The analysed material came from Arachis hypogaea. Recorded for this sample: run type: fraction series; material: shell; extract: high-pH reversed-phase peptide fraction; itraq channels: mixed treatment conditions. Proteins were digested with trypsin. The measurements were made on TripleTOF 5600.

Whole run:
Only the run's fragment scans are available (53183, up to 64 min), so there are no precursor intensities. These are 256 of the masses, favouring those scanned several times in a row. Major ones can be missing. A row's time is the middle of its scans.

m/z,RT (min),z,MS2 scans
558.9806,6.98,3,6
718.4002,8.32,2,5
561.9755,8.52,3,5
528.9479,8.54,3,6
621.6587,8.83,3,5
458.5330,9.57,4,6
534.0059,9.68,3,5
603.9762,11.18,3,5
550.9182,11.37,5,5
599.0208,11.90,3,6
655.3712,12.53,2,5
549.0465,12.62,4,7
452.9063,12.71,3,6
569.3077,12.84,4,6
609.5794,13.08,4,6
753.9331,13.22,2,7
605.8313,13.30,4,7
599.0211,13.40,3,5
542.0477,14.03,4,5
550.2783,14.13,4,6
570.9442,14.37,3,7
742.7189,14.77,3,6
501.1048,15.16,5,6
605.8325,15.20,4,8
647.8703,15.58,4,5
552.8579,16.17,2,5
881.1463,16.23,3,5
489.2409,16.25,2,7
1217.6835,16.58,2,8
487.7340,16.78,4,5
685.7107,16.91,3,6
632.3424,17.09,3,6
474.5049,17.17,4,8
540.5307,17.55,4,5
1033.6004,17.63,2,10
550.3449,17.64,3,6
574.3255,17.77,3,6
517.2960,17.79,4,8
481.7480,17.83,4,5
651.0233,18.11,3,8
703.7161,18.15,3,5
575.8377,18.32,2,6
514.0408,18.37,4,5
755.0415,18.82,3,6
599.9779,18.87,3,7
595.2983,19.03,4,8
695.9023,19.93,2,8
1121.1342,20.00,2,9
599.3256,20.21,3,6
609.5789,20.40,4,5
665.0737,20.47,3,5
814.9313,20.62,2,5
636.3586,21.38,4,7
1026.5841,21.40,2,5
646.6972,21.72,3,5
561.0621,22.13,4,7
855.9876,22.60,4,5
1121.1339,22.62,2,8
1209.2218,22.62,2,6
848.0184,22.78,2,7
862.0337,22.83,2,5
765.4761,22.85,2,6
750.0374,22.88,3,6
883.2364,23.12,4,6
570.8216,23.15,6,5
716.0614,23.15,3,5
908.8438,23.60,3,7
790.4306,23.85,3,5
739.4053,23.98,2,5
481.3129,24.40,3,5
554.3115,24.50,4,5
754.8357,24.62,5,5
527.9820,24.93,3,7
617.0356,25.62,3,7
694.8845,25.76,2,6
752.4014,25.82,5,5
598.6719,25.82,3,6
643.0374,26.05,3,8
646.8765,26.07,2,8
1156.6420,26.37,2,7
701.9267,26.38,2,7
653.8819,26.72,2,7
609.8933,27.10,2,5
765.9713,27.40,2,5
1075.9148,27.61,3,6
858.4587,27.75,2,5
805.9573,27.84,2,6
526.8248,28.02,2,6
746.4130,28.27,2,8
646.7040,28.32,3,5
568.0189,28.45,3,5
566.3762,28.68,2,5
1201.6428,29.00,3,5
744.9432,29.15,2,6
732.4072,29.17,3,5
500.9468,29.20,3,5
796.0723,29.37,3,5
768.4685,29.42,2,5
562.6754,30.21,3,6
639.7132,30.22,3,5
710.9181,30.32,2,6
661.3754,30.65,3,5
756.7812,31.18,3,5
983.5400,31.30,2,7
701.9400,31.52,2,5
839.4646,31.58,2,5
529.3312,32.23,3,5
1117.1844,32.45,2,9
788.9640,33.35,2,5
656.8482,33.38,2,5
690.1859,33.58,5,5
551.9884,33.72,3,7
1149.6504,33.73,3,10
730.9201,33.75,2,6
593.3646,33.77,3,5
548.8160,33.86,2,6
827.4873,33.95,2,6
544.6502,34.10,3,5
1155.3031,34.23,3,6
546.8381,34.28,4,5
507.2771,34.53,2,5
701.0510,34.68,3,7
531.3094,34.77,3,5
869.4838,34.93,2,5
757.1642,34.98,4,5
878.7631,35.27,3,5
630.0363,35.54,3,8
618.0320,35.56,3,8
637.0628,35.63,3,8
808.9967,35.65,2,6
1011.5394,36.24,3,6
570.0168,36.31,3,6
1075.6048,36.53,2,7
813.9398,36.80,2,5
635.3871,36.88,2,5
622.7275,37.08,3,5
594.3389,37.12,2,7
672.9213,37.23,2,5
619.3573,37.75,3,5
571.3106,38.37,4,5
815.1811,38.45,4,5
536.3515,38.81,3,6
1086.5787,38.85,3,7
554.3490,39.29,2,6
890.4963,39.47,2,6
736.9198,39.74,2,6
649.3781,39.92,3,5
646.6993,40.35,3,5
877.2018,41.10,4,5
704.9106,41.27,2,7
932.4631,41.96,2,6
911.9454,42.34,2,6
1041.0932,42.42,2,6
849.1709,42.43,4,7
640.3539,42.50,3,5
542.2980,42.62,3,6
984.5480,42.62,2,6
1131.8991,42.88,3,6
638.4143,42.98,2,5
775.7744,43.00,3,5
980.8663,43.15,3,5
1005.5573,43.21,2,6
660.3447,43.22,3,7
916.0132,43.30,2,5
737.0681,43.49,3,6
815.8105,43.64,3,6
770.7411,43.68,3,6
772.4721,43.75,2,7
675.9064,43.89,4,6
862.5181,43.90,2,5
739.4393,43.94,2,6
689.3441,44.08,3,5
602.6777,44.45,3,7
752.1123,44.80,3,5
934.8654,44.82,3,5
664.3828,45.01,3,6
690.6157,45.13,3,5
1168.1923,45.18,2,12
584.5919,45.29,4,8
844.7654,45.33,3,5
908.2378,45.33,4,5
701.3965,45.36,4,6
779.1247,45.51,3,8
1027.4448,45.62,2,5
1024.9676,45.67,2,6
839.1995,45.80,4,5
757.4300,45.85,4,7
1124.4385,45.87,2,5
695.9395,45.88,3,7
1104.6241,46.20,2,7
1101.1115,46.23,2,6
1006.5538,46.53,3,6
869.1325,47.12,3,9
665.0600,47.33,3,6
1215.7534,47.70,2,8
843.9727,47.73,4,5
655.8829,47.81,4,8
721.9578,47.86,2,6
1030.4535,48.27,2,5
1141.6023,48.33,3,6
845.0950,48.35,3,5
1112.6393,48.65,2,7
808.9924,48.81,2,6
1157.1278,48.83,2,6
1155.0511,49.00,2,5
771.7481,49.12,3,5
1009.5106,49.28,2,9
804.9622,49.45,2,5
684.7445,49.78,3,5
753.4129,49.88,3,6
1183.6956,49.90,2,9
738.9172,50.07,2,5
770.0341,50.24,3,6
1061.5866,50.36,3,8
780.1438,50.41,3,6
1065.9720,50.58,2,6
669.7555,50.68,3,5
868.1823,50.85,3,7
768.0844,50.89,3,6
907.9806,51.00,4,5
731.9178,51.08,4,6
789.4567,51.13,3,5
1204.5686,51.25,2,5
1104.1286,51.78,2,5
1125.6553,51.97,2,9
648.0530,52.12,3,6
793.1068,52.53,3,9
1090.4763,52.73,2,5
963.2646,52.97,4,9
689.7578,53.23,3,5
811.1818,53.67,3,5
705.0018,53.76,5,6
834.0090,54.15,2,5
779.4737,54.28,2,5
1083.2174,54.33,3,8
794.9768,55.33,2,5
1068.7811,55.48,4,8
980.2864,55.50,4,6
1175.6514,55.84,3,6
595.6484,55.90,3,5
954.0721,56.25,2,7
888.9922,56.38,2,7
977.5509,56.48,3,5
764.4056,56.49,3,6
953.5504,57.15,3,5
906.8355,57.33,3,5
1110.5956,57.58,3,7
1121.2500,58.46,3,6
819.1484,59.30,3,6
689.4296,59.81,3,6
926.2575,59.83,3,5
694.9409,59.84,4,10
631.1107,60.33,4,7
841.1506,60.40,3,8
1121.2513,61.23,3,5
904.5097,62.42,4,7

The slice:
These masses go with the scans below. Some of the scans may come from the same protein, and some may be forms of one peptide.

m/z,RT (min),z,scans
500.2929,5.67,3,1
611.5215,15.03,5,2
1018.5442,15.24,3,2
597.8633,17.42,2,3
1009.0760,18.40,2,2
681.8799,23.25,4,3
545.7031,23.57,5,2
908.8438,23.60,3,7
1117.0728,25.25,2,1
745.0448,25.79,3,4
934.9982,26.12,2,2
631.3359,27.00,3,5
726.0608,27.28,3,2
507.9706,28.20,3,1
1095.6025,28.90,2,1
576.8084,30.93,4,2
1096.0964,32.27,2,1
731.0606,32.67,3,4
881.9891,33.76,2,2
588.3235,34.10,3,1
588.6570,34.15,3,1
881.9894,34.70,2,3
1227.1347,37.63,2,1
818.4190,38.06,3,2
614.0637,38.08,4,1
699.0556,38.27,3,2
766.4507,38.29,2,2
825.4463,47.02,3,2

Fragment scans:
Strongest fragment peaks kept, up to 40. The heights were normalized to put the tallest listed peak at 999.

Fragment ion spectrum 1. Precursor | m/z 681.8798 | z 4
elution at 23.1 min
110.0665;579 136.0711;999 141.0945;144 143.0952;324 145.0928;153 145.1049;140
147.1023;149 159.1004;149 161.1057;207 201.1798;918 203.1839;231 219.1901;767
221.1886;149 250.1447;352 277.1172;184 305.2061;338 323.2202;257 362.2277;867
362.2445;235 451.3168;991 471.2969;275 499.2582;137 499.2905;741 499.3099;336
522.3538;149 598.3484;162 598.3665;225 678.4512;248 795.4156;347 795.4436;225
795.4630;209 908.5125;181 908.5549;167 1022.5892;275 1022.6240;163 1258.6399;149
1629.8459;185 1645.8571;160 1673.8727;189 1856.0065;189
Fragment ions: y1 at 451.3168, y3 at 678.4512, b1 at 362.2277, b2 at 499.2905, b3 at 598.3665, a2 at 471.2969
Proposed peptide: (+304.21)-GHVFEEMQRPGTPLYNIK(+304.21)
ID confidence: high
Also possible: -
Source protein: Tr-type G domain-containing protein (Ahy_B08g091358, A0A444Y212)

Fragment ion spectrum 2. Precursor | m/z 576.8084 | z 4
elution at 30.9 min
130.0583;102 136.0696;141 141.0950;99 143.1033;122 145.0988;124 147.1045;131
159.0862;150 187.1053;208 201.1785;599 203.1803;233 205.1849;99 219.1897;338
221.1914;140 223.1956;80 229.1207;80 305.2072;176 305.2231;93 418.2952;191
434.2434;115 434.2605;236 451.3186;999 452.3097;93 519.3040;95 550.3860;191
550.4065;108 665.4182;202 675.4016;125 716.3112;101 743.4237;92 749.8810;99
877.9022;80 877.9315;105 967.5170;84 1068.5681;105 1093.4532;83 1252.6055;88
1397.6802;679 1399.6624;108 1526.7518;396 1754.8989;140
Fragment ions: y1 at 451.3186, y2 at 550.3860, y3 at 665.4182, b1 at 434.2605, b5 at 967.5170, b8 at 1397.6802, b11 2+ at 877.9022
Proposed peptide: (+304.21)-ETFEREWDELDVK(+304.21)
ID confidence: very high
Also possible: -
Source protein: Nuclear matrix constituent protein 1-like protein (Ahy_Scaffold8g108475, A0A444WP11)

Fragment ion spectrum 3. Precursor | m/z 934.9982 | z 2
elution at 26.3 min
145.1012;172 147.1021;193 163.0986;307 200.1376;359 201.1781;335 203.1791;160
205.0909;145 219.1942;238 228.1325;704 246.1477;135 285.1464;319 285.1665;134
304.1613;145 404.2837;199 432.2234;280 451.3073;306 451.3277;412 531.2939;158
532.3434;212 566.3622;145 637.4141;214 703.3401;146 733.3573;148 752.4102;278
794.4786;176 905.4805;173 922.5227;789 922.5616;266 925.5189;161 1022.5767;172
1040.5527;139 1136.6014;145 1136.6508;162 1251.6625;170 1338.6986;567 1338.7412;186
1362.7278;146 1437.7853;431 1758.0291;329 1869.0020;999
Fragment ions: y4 at 752.4102, y6 at 922.5227, y8 at 1136.6014, b2 at 228.1325, b4 at 432.2234, b5 at 531.2939, b7 at 733.3573, y6-NH3 at 905.4805, a2 at 200.1376
Proposed peptide: NIGFVSDDVGLDADK(+304.21)
ID confidence: moderate
Also possible: -
Source protein: S-adenosylmethionine synthase (Ahy_B06g080772, A0A444YIX8), if the peptide is right

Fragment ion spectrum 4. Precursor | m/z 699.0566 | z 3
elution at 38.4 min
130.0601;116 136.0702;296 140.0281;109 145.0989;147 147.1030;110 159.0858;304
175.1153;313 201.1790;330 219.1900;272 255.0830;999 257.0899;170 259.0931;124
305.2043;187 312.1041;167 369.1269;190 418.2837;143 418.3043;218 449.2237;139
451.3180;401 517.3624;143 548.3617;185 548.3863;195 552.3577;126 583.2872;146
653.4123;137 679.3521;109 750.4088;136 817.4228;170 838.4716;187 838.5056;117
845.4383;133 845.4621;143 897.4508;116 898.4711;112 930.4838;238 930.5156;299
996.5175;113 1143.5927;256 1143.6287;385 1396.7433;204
Fragment ions: y1 at 451.3180, y2 at 552.3577, y3 at 653.4123, y12 2+ at 845.4383, b4 at 750.4088, b5 at 897.4508, b6 at 996.5175, b7 at 1143.5927
Proposed peptide: (+304.21)-TNMVM(+15.99)VFGEITTK(+304.21)
ID confidence: very high
Also possible: -
Source protein: S-adenosylmethionine synthase (Ahy_B06g080772, A0A444YIX8)

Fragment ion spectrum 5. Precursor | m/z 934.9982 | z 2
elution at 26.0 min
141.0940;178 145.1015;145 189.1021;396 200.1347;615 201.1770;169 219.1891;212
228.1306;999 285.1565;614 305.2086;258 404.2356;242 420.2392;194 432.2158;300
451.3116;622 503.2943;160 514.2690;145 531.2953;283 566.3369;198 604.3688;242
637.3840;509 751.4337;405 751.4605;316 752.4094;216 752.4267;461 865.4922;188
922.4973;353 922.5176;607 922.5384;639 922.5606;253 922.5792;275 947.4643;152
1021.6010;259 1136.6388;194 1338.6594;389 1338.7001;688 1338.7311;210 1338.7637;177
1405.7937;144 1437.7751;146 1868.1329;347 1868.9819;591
Fragment ions: y1 at 451.3116, y2 at 566.3369, y3 at 637.3840, y4 at 752.4094, y5 at 865.4922, y6 at 922.5176, y7 at 1021.6010, y10 at 1338.6594, b2 at 228.1306, b3 at 285.1565, b4 at 432.2158, b5 at 531.2953, b9 at 947.4643, b5-NH3 at 514.2690, a5 at 503.2943
Proposed peptide: NIGFVSDDVGLDADK(+304.21)
ID confidence: very high
Also possible: -
Source protein: S-adenosylmethionine synthase (Ahy_B06g080772, A0A444YIX8)

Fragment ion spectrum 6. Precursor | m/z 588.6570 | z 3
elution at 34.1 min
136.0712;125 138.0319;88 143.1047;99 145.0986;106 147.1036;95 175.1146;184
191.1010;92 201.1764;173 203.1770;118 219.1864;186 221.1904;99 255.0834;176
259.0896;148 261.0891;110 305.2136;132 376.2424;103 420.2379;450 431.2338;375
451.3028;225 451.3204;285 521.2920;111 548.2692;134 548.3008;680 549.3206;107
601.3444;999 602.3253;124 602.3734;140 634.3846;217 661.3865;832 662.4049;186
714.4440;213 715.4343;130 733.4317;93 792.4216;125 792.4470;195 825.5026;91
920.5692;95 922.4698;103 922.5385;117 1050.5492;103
Fragment ions: y5 at 431.2338, y7 at 601.3444, b1 at 420.2379, b2 at 548.3008, b3 at 661.3865, b4 at 792.4216, int ME at 261.0891, cleaved tag at 305.2136
Proposed peptide: (+304.21)-DQIMEQLGLGGAAR with an M+1 precursor
ID confidence: moderate
Also possible: (+304.21)-DQIMEQ(+0.98)LGLGGAAR, very low
A deamidated peptide is hard to tell from a heavier isotope of the unmodified one.
Source protein: Protein transport protein SEC23 (Ahy_B03g061792, A0A444ZRY2), if the peptide is right

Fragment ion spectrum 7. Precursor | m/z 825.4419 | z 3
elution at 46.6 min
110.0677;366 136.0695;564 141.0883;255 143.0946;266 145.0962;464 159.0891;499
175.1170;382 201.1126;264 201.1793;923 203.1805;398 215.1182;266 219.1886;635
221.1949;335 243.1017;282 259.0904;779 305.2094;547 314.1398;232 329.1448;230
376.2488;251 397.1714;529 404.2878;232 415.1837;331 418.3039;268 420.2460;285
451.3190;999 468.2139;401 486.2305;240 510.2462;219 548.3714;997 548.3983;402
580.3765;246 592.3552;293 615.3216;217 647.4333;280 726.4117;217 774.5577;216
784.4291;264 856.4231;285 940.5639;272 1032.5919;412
Fragment ions: -
Proposed peptide: not identified

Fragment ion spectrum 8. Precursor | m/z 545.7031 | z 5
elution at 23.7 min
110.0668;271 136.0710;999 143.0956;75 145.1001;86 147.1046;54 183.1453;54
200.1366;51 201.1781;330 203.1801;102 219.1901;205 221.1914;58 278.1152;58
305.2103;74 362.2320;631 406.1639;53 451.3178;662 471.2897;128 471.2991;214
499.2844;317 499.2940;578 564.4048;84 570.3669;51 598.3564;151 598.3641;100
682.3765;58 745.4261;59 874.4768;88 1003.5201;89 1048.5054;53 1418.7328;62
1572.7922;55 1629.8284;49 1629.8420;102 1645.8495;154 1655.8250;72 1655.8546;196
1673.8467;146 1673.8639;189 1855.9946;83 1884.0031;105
The same neutral mass as scan 1, at another charge. The peaks in common include scan 1's b1, b2, b3 and y1.
Fragment ions: y1 at 451.3178, y2 at 564.4048, b1 at 362.2320, b2 at 499.2940, b3 at 598.3641, b4 at 745.4261, b5 at 874.4768, b6 at 1003.5201, b9 at 1418.7328, b11 at 1572.7922, b12 at 1673.8467, b14 at 1884.0031, b12-H2O at 1655.8250, a2 at 471.2991, a3 at 570.3669, a12 at 1645.8495, a14 at 1855.9946, int YN at 278.1152, int FEE at 406.1639
Proposed peptide: (+304.21)-GHVFEEMQRPGTPLYNIK(+304.21)
ID confidence: very high
Also possible: -
Source protein: Tr-type G domain-containing protein (Ahy_B08g091358, A0A444Y212)

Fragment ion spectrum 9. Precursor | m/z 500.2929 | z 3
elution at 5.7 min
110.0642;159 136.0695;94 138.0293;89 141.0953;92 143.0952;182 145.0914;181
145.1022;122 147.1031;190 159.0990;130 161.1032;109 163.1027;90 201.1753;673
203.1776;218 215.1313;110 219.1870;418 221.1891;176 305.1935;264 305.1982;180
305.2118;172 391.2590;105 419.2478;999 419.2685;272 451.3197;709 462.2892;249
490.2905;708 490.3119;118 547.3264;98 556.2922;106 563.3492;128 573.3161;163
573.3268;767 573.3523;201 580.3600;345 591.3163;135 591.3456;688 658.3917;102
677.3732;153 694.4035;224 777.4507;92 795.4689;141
Fragment ions: y1 at 451.3197, y2 at 580.3600, y3 at 694.4035, b1 at 419.2478, b2 at 490.2905, b3 at 591.3456, y3-NH3 at 677.3732, y4-H2O at 777.4507, b3-H2O at 573.3268, a1 at 391.2590, a2 at 462.2892, a3 at 563.3492, cleaved tag at 305.2118
Proposed peptide: (+304.21)-NATLTNEK(+304.21)
ID confidence: very high
Also possible: -
Source protein: Tr-type G domain-containing protein (Ahy_B08g091358, A0A444Y212)

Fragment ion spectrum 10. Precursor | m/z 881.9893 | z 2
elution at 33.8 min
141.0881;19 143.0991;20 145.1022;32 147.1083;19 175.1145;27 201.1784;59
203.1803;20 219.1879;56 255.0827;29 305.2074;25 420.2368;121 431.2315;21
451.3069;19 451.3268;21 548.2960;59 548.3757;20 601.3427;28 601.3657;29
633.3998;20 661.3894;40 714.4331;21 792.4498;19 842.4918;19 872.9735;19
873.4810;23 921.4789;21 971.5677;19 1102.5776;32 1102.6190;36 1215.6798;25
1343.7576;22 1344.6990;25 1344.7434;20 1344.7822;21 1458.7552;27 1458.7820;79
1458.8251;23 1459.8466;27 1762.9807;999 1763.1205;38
Fragment ions: y5 at 431.2315, y7 at 601.3427, y8 at 714.4331, y9 at 842.4918, y11 at 1102.5776, y12 at 1215.6798, b1 at 420.2368, b2 at 548.2960, b3 at 661.3894, b5 at 921.4789, a3 at 633.3998, p-H2O 2+ at 872.9735, p-NH3 2+ at 873.4810
Proposed peptide: (+304.21)-DQIMEQLGLGGAAR
ID confidence: very high
Also possible: -
Source protein: Protein transport protein SEC23 (Ahy_B03g061792, A0A444ZRY2)

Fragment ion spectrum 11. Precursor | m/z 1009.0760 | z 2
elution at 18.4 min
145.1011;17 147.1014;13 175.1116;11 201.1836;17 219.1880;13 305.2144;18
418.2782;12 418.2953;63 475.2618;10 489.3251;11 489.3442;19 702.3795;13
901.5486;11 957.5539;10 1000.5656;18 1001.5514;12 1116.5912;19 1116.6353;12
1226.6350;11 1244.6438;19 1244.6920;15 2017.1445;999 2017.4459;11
Fragment ions: y5 at 475.2618, y7 at 702.3795, y12 at 1116.5912, y13 at 1244.6438, b1 at 418.2953, b2 at 489.3251, b6 at 901.5486, y13-H2O at 1226.6350, cleaved tag at 305.2144
Proposed peptide: (+304.21)-LAGNIQGGSNVNLAAASR
ID confidence: high
Also possible: -
Source protein: Nuclear matrix constituent protein 1-like protein (Ahy_Scaffold8g108475, A0A444WP11)

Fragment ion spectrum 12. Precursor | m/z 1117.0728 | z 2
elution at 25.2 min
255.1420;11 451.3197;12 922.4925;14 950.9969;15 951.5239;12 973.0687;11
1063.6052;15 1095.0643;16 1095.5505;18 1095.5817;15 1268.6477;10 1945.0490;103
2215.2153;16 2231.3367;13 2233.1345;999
Fragment ions: y11 at 1268.6477, y16 2+ at 922.4925, y17 at 1945.0490, y2-NH3 at 255.1420
Proposed peptide: (+42.01)-MDTPPPQRPQTPFTPPMPR
ID confidence: low
Also possible: -
Source protein: Band 7 domain-containing protein (Ahy_B03g062491, A0A444ZUB0), if the peptide is right

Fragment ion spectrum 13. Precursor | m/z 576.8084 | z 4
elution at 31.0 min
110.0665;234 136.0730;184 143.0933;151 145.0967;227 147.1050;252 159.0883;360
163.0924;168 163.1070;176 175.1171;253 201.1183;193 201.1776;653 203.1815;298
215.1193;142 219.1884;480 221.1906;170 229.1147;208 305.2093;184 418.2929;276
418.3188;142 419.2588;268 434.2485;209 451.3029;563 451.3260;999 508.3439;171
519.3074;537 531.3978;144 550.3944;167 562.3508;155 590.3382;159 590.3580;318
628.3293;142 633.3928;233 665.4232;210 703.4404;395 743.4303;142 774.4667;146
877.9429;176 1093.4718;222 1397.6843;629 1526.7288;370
Same precursor as scan 2 and at about the same time. Shared peaks include scan 2's b8, y1, y2 and y3.
Fragment ions: y1 at 451.3260, y2 at 550.3944, y3 at 665.4232, b8 at 1397.6843, b9 at 1526.7288
Proposed peptide: (+304.21)-ETFEREWDELDVK(+304.21)
ID confidence: very high
Also possible: -
Source protein: Nuclear matrix constituent protein 1-like protein (Ahy_Scaffold8g108475, A0A444WP11)

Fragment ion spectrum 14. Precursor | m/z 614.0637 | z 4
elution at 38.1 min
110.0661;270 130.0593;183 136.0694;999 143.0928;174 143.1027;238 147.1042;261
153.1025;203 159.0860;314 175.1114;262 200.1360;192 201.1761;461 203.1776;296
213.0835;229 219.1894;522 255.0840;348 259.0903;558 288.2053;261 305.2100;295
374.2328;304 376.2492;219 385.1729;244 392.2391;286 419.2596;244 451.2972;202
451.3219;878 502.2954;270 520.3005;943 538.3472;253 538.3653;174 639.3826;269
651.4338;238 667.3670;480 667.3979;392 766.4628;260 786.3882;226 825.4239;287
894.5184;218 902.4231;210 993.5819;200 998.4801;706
Fragment ions: y6 at 786.3882, b1 at 392.2391, b2 at 520.3005, b3 at 667.3670, b6 at 993.5819, y6-NH3 2+ at 385.1729, b2-H2O at 502.2954, a3 at 639.3826, cleaved tag at 305.2100
Proposed peptide: (+304.21)-SQFVQVFNNSPDETAYFR
ID confidence: high
Also possible: -
Source protein: Protein transport protein SEC23 (Ahy_B03g061792, A0A444ZRY2)

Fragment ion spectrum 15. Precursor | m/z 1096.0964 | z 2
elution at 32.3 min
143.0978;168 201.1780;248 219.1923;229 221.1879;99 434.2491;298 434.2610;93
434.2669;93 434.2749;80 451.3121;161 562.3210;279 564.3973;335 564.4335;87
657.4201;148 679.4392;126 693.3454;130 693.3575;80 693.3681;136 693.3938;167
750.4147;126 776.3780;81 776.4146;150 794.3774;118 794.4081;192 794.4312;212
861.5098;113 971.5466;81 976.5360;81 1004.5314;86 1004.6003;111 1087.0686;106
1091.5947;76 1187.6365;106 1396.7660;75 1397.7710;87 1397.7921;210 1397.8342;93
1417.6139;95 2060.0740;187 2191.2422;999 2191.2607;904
Fragment ions: y2 at 564.3973, y3 at 679.4392, y5 at 971.5466, y7 at 1187.6365, y9 at 1397.7710, b1 at 434.2610, b2 at 562.3210, b3 at 693.3575, b4 at 794.4081, b6 at 1004.5314, b7 at 1091.5947, b12 at 2060.0740, b4-H2O at 776.4146, p-H2O 2+ at 1087.0686
Proposed peptide: (+304.21)-EQMTPLSEYEDK(+304.21)L
ID confidence: very high
Also possible: -
Source protein: Tr-type G domain-containing protein (Ahy_B08g091358, A0A444Y212)

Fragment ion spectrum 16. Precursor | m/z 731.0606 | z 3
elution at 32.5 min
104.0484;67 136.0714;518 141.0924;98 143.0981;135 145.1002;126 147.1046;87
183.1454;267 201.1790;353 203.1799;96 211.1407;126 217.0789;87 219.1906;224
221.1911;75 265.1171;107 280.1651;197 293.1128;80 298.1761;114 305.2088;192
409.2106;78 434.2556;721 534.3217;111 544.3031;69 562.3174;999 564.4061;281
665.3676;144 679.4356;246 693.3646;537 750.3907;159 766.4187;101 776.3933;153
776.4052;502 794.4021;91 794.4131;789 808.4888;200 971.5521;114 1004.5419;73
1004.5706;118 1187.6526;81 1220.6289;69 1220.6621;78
The same neutral mass as scan 15, in a different charge state and at about the same time. Shared peaks include scan 15's b1, b2, b3, b4, b6, y2, y3 and y5.
Fragment ions: y2 at 564.4061, y3 at 679.4356, y4 at 808.4888, y5 at 971.5521, b1 at 434.2556, b2 at 562.3174, b3 at 693.3646, b4 at 794.4021, b6 at 1004.5419, b8 at 1220.6289, b2-H2O at 544.3031, b4-H2O at 776.3933, a2 at 534.3217, a3 at 665.3676, int PLS-H2O at 280.1651, int EY at 293.1128, int PLS at 298.1761
Proposed peptide: (+304.21)-EQMTPLSEYEDK(+304.21)L
ID confidence: very high
Also possible: -
Source protein: Tr-type G domain-containing protein (Ahy_B08g091358, A0A444Y212)

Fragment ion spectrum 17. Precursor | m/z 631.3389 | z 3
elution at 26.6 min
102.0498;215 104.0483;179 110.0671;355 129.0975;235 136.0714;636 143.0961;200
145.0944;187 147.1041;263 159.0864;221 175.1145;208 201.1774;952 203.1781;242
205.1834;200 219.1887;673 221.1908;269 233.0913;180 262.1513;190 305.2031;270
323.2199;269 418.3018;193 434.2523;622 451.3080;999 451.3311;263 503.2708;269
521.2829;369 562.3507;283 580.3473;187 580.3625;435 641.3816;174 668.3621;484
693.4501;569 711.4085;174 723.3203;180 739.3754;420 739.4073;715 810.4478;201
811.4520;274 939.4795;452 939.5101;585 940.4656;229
Fragment ions: y2 at 580.3625, y3 at 693.4501, b1 at 434.2523, b2 at 521.2829, b3 at 668.3621, b4 at 739.4073, b5 at 810.4478, b6 at 939.4795, y2-H2O at 562.3507, b2-H2O at 503.2708
Proposed peptide: (+304.21)-ESFAAEMELEK(+304.21)
ID confidence: very high
Also possible: -
Source protein: Nuclear matrix constituent protein 1-like protein (Ahy_Scaffold8g108475, A0A444WP11)

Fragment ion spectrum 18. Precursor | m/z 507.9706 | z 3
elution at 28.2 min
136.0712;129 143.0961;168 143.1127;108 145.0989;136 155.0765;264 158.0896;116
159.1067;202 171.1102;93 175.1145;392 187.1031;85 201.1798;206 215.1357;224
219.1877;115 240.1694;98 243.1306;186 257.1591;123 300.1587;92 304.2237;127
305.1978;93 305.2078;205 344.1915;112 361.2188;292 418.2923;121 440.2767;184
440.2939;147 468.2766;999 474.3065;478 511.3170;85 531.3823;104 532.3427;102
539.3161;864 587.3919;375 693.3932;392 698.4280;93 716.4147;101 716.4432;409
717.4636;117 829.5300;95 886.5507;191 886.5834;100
Fragment ions: y3 at 361.2188, y4 at 474.3065, y5 at 587.3919, y6 at 716.4432, y7 at 829.5300, y8 at 886.5507, b1 at 468.2766, b2 at 539.3161, b4 at 693.3932, y1-NH3 at 158.0896, y2-NH3 at 257.1591, y3-NH3 at 344.1915, y6-H2O at 698.4280, a1 at 440.2767, a2 at 511.3170, int GIE at 300.1587
Proposed peptide: (+304.21)-YAPGIEIISVR
ID confidence: very high
Also possible: -
Source protein: Band 7 domain-containing protein (Ahy_B03g062491, A0A444ZUB0)

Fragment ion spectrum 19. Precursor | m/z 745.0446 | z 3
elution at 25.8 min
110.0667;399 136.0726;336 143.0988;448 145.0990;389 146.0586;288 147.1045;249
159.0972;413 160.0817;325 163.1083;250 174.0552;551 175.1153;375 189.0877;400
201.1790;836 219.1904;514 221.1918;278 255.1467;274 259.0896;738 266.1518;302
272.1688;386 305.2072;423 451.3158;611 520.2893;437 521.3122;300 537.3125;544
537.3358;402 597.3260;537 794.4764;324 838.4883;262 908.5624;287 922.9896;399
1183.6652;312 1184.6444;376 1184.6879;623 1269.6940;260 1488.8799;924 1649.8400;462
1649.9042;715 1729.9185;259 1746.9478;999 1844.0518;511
Fragment ions: y2 at 272.1688, y5 at 597.3260, y14 at 1649.8400, b1 at 174.0552, y2-NH3 at 255.1467, y15-NH3 at 1729.9185
Proposed peptide: (+42.01)-MDTPPPQRPQTPFTPPMPR
ID confidence: low
Also possible: -
Source protein: Band 7 domain-containing protein (Ahy_B03g062491, A0A444ZUB0), if the peptide is right

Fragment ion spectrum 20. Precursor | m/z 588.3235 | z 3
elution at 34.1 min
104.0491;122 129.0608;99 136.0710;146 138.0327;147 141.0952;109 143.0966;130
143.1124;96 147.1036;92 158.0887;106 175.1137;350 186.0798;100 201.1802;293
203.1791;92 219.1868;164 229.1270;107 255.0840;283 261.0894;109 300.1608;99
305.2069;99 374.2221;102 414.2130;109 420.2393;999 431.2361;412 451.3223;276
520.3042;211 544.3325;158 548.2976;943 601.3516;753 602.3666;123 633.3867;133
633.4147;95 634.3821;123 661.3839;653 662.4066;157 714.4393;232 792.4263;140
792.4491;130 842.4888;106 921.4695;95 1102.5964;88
The same neutral mass as scan 10, at another charge and at about the same time. Shared peaks include scan 10's b1, b2, b3, b5, y5, y7, y8 and y9.
Fragment ions: y4 at 374.2221, y5 at 431.2361, y7 at 601.3516, y8 at 714.4393, y9 at 842.4888, b1 at 420.2393, b2 at 548.2976, b3 at 661.3839, b4 at 792.4263, b5 at 921.4695, y2-NH3 at 229.1270, y3-NH3 at 300.1608, y5-NH3 at 414.2130, a2 at 520.3042, a3 at 633.3867, int ME at 261.0894
Proposed peptide: (+304.21)-DQIMEQLGLGGAAR
ID confidence: very high
Also possible: -
Source protein: Protein transport protein SEC23 (Ahy_B03g061792, A0A444ZRY2)

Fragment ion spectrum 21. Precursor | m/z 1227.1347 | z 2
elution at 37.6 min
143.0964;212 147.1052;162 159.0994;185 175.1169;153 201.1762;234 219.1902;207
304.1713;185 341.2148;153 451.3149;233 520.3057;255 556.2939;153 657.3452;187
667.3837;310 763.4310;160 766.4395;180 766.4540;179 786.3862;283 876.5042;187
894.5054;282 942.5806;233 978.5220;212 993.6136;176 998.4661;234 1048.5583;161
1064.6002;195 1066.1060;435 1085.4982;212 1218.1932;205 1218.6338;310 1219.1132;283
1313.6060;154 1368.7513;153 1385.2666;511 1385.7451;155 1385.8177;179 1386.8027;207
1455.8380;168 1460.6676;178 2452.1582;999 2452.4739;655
Fragment ions: y1 at 175.1169, y4 at 556.2939, y5 at 657.3452, y6 at 786.3862, y8 at 998.4661, y9 at 1085.4982, y11 at 1313.6060, y12 at 1460.6676, b2 at 520.3057, b3 at 667.3837, b4 at 766.4395, b5 at 894.5054, b9 at 1368.7513, b5-H2O at 876.5042
Proposed peptide: (+304.21)-SQFVQVFNNSPDETAYFR
ID confidence: very high
Also possible: -
Source protein: Protein transport protein SEC23 (Ahy_B03g061792, A0A444ZRY2)

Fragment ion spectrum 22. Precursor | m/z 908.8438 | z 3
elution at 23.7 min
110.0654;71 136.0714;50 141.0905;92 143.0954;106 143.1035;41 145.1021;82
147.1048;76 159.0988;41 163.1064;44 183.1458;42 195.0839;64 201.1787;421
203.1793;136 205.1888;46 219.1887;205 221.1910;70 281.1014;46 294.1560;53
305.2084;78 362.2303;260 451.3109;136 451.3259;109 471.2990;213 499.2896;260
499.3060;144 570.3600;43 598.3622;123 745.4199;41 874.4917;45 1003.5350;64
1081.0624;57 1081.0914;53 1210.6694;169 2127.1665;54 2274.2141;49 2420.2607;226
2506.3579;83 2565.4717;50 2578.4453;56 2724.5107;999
The same neutral mass as scan 1, in a different charge state. The peaks in common include that scan's b1, b2, b3 and y1.
Fragment ions: y1 at 451.3109, b1 at 362.2303, b2 at 499.2896, b3 at 598.3622, b4 at 745.4199, b6 at 1003.5350, b16 2+ at 1081.0624, a2 at 471.2990, a3 at 570.3600, cleaved tag at 305.2084
Proposed peptide: (+304.21)-GHVFEEMQRPGTPLYNIK(+304.21)
ID confidence: high
Also possible: -
Source protein: Tr-type G domain-containing protein (Ahy_B08g091358, A0A444Y212)

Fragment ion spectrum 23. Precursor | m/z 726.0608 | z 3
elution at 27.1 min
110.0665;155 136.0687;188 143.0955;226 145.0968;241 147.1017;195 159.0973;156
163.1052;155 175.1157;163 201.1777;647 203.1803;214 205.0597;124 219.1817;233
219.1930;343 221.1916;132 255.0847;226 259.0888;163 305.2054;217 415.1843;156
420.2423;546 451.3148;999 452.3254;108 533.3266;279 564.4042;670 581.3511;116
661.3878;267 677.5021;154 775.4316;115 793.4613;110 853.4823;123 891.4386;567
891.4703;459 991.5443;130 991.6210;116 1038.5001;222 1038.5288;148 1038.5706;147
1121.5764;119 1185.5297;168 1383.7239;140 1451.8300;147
Fragment ions: y1 at 451.3148, y2 at 564.4042, y7 at 991.6210, b1 at 420.2423, b2 at 533.3266, b3 at 661.3878, b5 at 891.4386, b6 at 1038.5001, b7 at 1185.5297, y10-NH3 at 1383.7239
Proposed peptide: (+304.21)-DLQDDFM(+15.99)GGAEIIK(+304.21)
ID confidence: very high
Also possible: -
Source protein: a variant or close relative of Tr-type G domain-containing protein (Ahy_B08g091358, A0A444Y212)

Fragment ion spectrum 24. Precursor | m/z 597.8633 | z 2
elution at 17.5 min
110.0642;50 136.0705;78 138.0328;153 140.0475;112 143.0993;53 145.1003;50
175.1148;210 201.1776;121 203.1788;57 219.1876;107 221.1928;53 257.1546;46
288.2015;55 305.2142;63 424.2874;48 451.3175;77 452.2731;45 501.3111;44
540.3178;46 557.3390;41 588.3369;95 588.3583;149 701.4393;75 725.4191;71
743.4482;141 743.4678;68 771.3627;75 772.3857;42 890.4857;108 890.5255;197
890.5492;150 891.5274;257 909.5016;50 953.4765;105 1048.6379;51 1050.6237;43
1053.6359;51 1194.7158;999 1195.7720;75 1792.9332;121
Fragment ions: y5 at 557.3390, y7 at 743.4482, b1 at 452.2731, b4 at 725.4191, y5-NH3 at 540.3178, a1 at 424.2874, p at 1194.7158, cleaved tag at 305.2142
Proposed peptide: (+304.21)-FSVSPVVR
ID confidence: high
Also possible: -
Source protein: Tr-type G domain-containing protein (Ahy_B08g091358, A0A444Y212)

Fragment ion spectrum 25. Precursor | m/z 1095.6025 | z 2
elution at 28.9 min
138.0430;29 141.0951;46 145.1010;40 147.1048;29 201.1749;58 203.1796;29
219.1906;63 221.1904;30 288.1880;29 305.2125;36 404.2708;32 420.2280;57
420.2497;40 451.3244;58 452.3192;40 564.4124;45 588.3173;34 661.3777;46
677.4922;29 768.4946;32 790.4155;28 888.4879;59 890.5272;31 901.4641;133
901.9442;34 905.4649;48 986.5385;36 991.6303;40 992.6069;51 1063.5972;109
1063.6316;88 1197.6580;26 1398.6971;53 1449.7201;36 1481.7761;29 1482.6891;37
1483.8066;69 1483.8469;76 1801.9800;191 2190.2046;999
Fragment ions: y1 at 451.3244, y2 at 564.4124, y3 at 677.4922, y7 at 991.6303, b1 at 420.2497, b3 at 661.3777, b4 at 790.4155, b5 at 905.4649, p-CH4SO 2+ at 1063.5972
Proposed peptide: (+304.21)-DLQEDFM(+15.99)GGAEIIK(+304.21)
ID confidence: high
Also possible: -
Source protein: Tr-type G domain-containing protein (Ahy_B08g091358, A0A444Y212)

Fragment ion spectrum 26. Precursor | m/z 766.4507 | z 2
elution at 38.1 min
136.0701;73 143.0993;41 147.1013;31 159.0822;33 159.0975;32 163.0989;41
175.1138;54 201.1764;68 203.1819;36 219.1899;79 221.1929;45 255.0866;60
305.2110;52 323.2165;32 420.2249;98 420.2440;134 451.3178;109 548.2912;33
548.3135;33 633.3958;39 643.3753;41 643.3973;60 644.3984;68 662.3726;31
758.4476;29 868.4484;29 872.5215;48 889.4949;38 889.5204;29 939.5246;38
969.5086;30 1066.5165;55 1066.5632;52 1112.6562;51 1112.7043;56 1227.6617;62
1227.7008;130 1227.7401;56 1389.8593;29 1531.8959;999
Fragment ions: y6 at 643.3973, y10 at 1112.6562, b1 at 420.2440, b5 at 889.4949, y10-NH3 2+ at 548.3135, b3-H2O at 643.3753, a3 at 633.3958, p at 1531.8959
Proposed peptide: (+304.21)-DQILDQLGLGR
ID confidence: high
Also possible: -
Source protein: a variant or close relative of Protein transport protein SEC23 (Ahy_B03g061792, A0A444ZRY2)

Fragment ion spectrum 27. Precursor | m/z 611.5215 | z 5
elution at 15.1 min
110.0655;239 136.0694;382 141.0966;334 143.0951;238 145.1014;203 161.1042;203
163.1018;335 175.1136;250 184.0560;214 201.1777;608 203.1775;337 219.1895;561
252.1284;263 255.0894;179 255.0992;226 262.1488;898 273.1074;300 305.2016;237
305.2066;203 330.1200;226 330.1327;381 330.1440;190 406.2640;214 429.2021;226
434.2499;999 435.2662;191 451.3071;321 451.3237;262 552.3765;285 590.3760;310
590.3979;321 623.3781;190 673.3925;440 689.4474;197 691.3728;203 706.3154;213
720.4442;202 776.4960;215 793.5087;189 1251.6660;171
Fragment ions: y2 at 262.1488, b1 at 434.2499, b4-H2O at 673.3925, a1 at 406.2640
Proposed peptide: (+304.21)-EIGSVQDPATAAASQANK(+304.21)EEADSR
ID confidence: low
Also possible: -
Source protein: RRM domain-containing protein (Ahy_B03g062276, A0A444ZTK8), if the peptide is right

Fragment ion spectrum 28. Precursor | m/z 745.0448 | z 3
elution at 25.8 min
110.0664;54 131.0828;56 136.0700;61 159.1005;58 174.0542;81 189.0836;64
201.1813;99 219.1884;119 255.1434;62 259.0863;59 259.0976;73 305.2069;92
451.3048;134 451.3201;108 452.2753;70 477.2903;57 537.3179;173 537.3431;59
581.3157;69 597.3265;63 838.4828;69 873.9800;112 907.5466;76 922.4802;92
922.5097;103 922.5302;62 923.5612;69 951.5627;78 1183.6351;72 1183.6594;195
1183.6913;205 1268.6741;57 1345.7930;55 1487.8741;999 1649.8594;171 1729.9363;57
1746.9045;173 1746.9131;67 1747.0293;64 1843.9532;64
Fragment ions: y5 at 597.3265, y14 at 1649.8594, y15 at 1746.9131, y16 at 1843.9532, y16 2+ at 922.4802, y2-NH3 at 255.1434
Proposed peptide: (+42.01)-MDTPPPQRPQTPFTPPMPR
ID confidence: low
Also possible: -
Source protein: Band 7 domain-containing protein (Ahy_B03g062491, A0A444ZUB0), if the peptide is right

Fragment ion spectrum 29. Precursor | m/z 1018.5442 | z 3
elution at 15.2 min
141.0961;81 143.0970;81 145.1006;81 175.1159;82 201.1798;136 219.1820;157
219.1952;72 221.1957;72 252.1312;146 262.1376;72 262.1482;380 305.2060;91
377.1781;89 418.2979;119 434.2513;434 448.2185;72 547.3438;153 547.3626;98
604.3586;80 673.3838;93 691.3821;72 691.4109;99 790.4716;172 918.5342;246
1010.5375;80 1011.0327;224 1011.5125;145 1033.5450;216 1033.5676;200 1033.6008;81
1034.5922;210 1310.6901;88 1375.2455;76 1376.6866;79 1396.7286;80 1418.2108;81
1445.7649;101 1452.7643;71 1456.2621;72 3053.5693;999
Fragment ions: y1 at 175.1159, y2 at 262.1482, y3 at 377.1781, y4 at 448.2185, y17 2+ at 1011.0327, b1 at 434.2513, b2 at 547.3438, b3 at 604.3586, b4 at 691.3821, b5 at 790.4716, b6 at 918.5342, b7 at 1033.5450, b22 2+ at 1396.7286, b4-H2O at 673.3838, p at 3053.5693
Proposed peptide: (+304.21)-EIGSVQDPATAAASQANK(+304.21)EEADSR
ID confidence: high
Also possible: -
Source protein: RRM domain-containing protein (Ahy_B03g062276, A0A444ZTK8)

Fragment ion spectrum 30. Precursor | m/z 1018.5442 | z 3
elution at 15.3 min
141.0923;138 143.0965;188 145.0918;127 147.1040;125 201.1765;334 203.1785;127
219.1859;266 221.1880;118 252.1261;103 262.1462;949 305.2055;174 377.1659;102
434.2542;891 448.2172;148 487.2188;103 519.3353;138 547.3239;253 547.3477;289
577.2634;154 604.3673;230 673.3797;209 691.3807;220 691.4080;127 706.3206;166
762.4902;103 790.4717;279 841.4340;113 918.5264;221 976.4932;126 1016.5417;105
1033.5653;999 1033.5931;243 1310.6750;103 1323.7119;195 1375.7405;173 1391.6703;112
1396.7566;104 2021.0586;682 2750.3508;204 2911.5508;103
Same precursor as scan 29 and at about the same time. Shared peaks include that scan's b2, b3, b4, b5, b6, b7, y2 and y4.
Fragment ions: y2 at 262.1462, y4 at 448.2172, y5 at 577.2634, y6 at 706.3206, y9 at 1323.7119, y17 at 2021.0586, y23 2+ at 1310.6750, b1 at 434.2542, b2 at 547.3477, b3 at 604.3673, b4 at 691.3807, b5 at 790.4717, b6 at 918.5264, b7 at 1033.5653, b4-H2O at 673.3797, b7-NH3 at 1016.5417, a2 at 519.3353
Proposed peptide: (+304.21)-EIGSVQDPATAAASQANK(+304.21)EEADSR
ID confidence: high
Also possible: -
Source protein: RRM domain-containing protein (Ahy_B03g062276, A0A444ZTK8)

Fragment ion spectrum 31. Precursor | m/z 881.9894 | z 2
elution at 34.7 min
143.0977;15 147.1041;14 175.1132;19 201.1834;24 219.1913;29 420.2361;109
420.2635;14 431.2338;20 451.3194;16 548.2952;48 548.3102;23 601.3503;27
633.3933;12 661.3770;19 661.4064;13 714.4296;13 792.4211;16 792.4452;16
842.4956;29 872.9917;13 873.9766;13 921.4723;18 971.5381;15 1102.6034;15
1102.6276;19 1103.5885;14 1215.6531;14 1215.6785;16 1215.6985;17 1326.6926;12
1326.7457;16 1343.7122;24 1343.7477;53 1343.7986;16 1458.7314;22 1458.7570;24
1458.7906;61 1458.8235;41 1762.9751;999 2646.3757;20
Same precursor as scan 10. Shared peaks include scan 10's b2, b3, b5, y5, y7, y8, y9 and y12.
Fragment ions: y5 at 431.2338, y7 at 601.3503, y8 at 714.4296, y9 at 842.4956, y10 at 971.5381, y12 at 1215.6531, y13 at 1343.7122, b1 at 420.2361, b2 at 548.2952, b3 at 661.3770, b4 at 792.4211, b5 at 921.4723, y13-NH3 at 1326.6926, a3 at 633.3933
Proposed peptide: (+304.21)-DQIMEQLGLGGAAR
ID confidence: very high
Also possible: -
Source protein: Protein transport protein SEC23 (Ahy_B03g061792, A0A444ZRY2)

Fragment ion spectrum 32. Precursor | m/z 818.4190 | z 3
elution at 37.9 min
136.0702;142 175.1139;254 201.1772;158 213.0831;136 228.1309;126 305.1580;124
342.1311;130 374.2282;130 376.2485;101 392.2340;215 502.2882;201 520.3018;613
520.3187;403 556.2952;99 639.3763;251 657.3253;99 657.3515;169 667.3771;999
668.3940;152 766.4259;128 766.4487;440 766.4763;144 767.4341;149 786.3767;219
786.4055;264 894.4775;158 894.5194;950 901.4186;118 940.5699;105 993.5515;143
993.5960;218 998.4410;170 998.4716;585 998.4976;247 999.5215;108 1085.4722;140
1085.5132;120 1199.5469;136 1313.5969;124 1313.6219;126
Same neutral mass as scan 14, at another charge and at about the same time. Recurring here: that scan's b2, b3 and y6.
Fragment ions: y4 at 556.2952, y5 at 657.3253, y6 at 786.3767, y7 at 901.4186, y8 at 998.4716, y9 at 1085.4722, y10 at 1199.5469, y11 at 1313.5969, b2 at 520.3018, b3 at 667.3771, b4 at 766.4487, b5 at 894.5194, b6 at 993.5515, y2-NH3 at 305.1580, b2-H2O at 502.2882, a3 at 639.3763, int PDE at 342.1311
Proposed peptide: (+304.21)-SQFVQVFNNSPDETAYFR
ID confidence: very high
Also possible: -
Source protein: Protein transport protein SEC23 (Ahy_B03g061792, A0A444ZRY2)

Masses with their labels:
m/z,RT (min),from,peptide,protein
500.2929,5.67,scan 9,(+304.21)-NATLTNEK(+304.21),Tr-type G domain-containing protein (A0A444Y212)
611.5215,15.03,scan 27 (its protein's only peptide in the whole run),(+304.21)-EIGSVQDPATAAASQANK(+304.21)EEADSR (uncertain),"RRM domain-containing protein (A0A444ZTK8), if the peptide is right (rests on one peptide)"
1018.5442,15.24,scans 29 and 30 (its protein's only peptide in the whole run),(+304.21)-EIGSVQDPATAAASQANK(+304.21)EEADSR,RRM domain-containing protein (A0A444ZTK8) (rests on one peptide)
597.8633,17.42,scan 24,(+304.21)-FSVSPVVR,Tr-type G domain-containing protein (A0A444Y212)
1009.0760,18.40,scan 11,(+304.21)-LAGNIQGGSNVNLAAASR,Nuclear matrix constituent protein 1-like protein (A0A444WP11)
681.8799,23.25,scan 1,(+304.21)-GHVFEEMQRPGTPLYNIK(+304.21),Tr-type G domain-containing protein (A0A444Y212)
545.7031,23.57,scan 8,(+304.21)-GHVFEEMQRPGTPLYNIK(+304.21),Tr-type G domain-containing protein (A0A444Y212)
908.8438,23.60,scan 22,(+304.21)-GHVFEEMQRPGTPLYNIK(+304.21),Tr-type G domain-containing protein (A0A444Y212)
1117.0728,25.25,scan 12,(+42.01)-MDTPPPQRPQTPFTPPMPR (uncertain),"Band 7 domain-containing protein (A0A444ZUB0), if the peptide is right"
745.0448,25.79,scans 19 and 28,(+42.01)-MDTPPPQRPQTPFTPPMPR (uncertain),"Band 7 domain-containing protein (A0A444ZUB0), if the peptide is right"
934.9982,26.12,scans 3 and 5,NIGFVSDDVGLDADK(+304.21),S-adenosylmethionine synthase (A0A444YIX8)
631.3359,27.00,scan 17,(+304.21)-ESFAAEMELEK(+304.21),Nuclear matrix constituent protein 1-like protein (A0A444WP11)
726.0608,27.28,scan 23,(+304.21)-DLQDDFM(+15.99)GGAEIIK(+304.21),a variant or close relative of Tr-type G domain-containing protein (A0A444Y212)
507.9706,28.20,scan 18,(+304.21)-YAPGIEIISVR,Band 7 domain-containing protein (A0A444ZUB0)
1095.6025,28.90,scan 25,(+304.21)-DLQEDFM(+15.99)GGAEIIK(+304.21),Tr-type G domain-containing protein (A0A444Y212)
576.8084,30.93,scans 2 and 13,(+304.21)-ETFEREWDELDVK(+304.21),Nuclear matrix constituent protein 1-like protein (A0A444WP11)
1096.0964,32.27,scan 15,(+304.21)-EQMTPLSEYEDK(+304.21)L,Tr-type G domain-containing protein (A0A444Y212)
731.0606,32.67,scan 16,(+304.21)-EQMTPLSEYEDK(+304.21)L,Tr-type G domain-containing protein (A0A444Y212)
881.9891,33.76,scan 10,(+304.21)-DQIMEQLGLGGAAR,Protein transport protein SEC23 (A0A444ZRY2)
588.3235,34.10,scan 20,(+304.21)-DQIMEQLGLGGAAR,Protein transport protein SEC23 (A0A444ZRY2)
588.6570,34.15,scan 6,(+304.21)-DQIMEQLGLGGAAR with an M+1 precursor (uncertain),"Protein transport protein SEC23 (A0A444ZRY2), if the peptide is right"
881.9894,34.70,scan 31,(+304.21)-DQIMEQLGLGGAAR,Protein transport protein SEC23 (A0A444ZRY2)
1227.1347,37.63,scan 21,(+304.21)-SQFVQVFNNSPDETAYFR,Protein transport protein SEC23 (A0A444ZRY2)
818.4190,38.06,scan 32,(+304.21)-SQFVQVFNNSPDETAYFR,Protein transport protein SEC23 (A0A444ZRY2)
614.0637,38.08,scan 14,(+304.21)-SQFVQVFNNSPDETAYFR,Protein transport protein SEC23 (A0A444ZRY2)
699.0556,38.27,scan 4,(+304.21)-TNMVM(+15.99)VFGEITTK(+304.21),S-adenosylmethionine synthase (A0A444YIX8)
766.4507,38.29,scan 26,(+304.21)-DQILDQLGLGR,a variant or close relative of Protein transport protein SEC23 (A0A444ZRY2)
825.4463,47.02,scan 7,not assigned,-

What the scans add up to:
- Scans 1, 8, 9, 15, 16, 22, 23, 24 and 25: 6 peptides of Tr-type G domain-containing protein (Ahy_B08g091358, A0A444Y212) or of its close relatives.
- Scans 2, 11, 13 and 17: 3 peptides of Nuclear matrix constituent protein 1-like protein (Ahy_Scaffold8g108475, A0A444WP11). These scans cover residues 523-535, 587-597 and 767-784 of its 1192 residues.
- Scans 4 and 5: 2 peptides of S-adenosylmethionine synthase (Ahy_B06g080772, A0A444YIX8). These scans cover residues 50-62 and 77-91 of its 394 residues. Scan 3 may belong here too.
- Scans 10, 14, 20, 21, 26, 31 and 32: 3 peptides of Protein transport protein SEC23 (Ahy_B03g061792, A0A444ZRY2) or of its close relatives. Scan 6 may belong here too.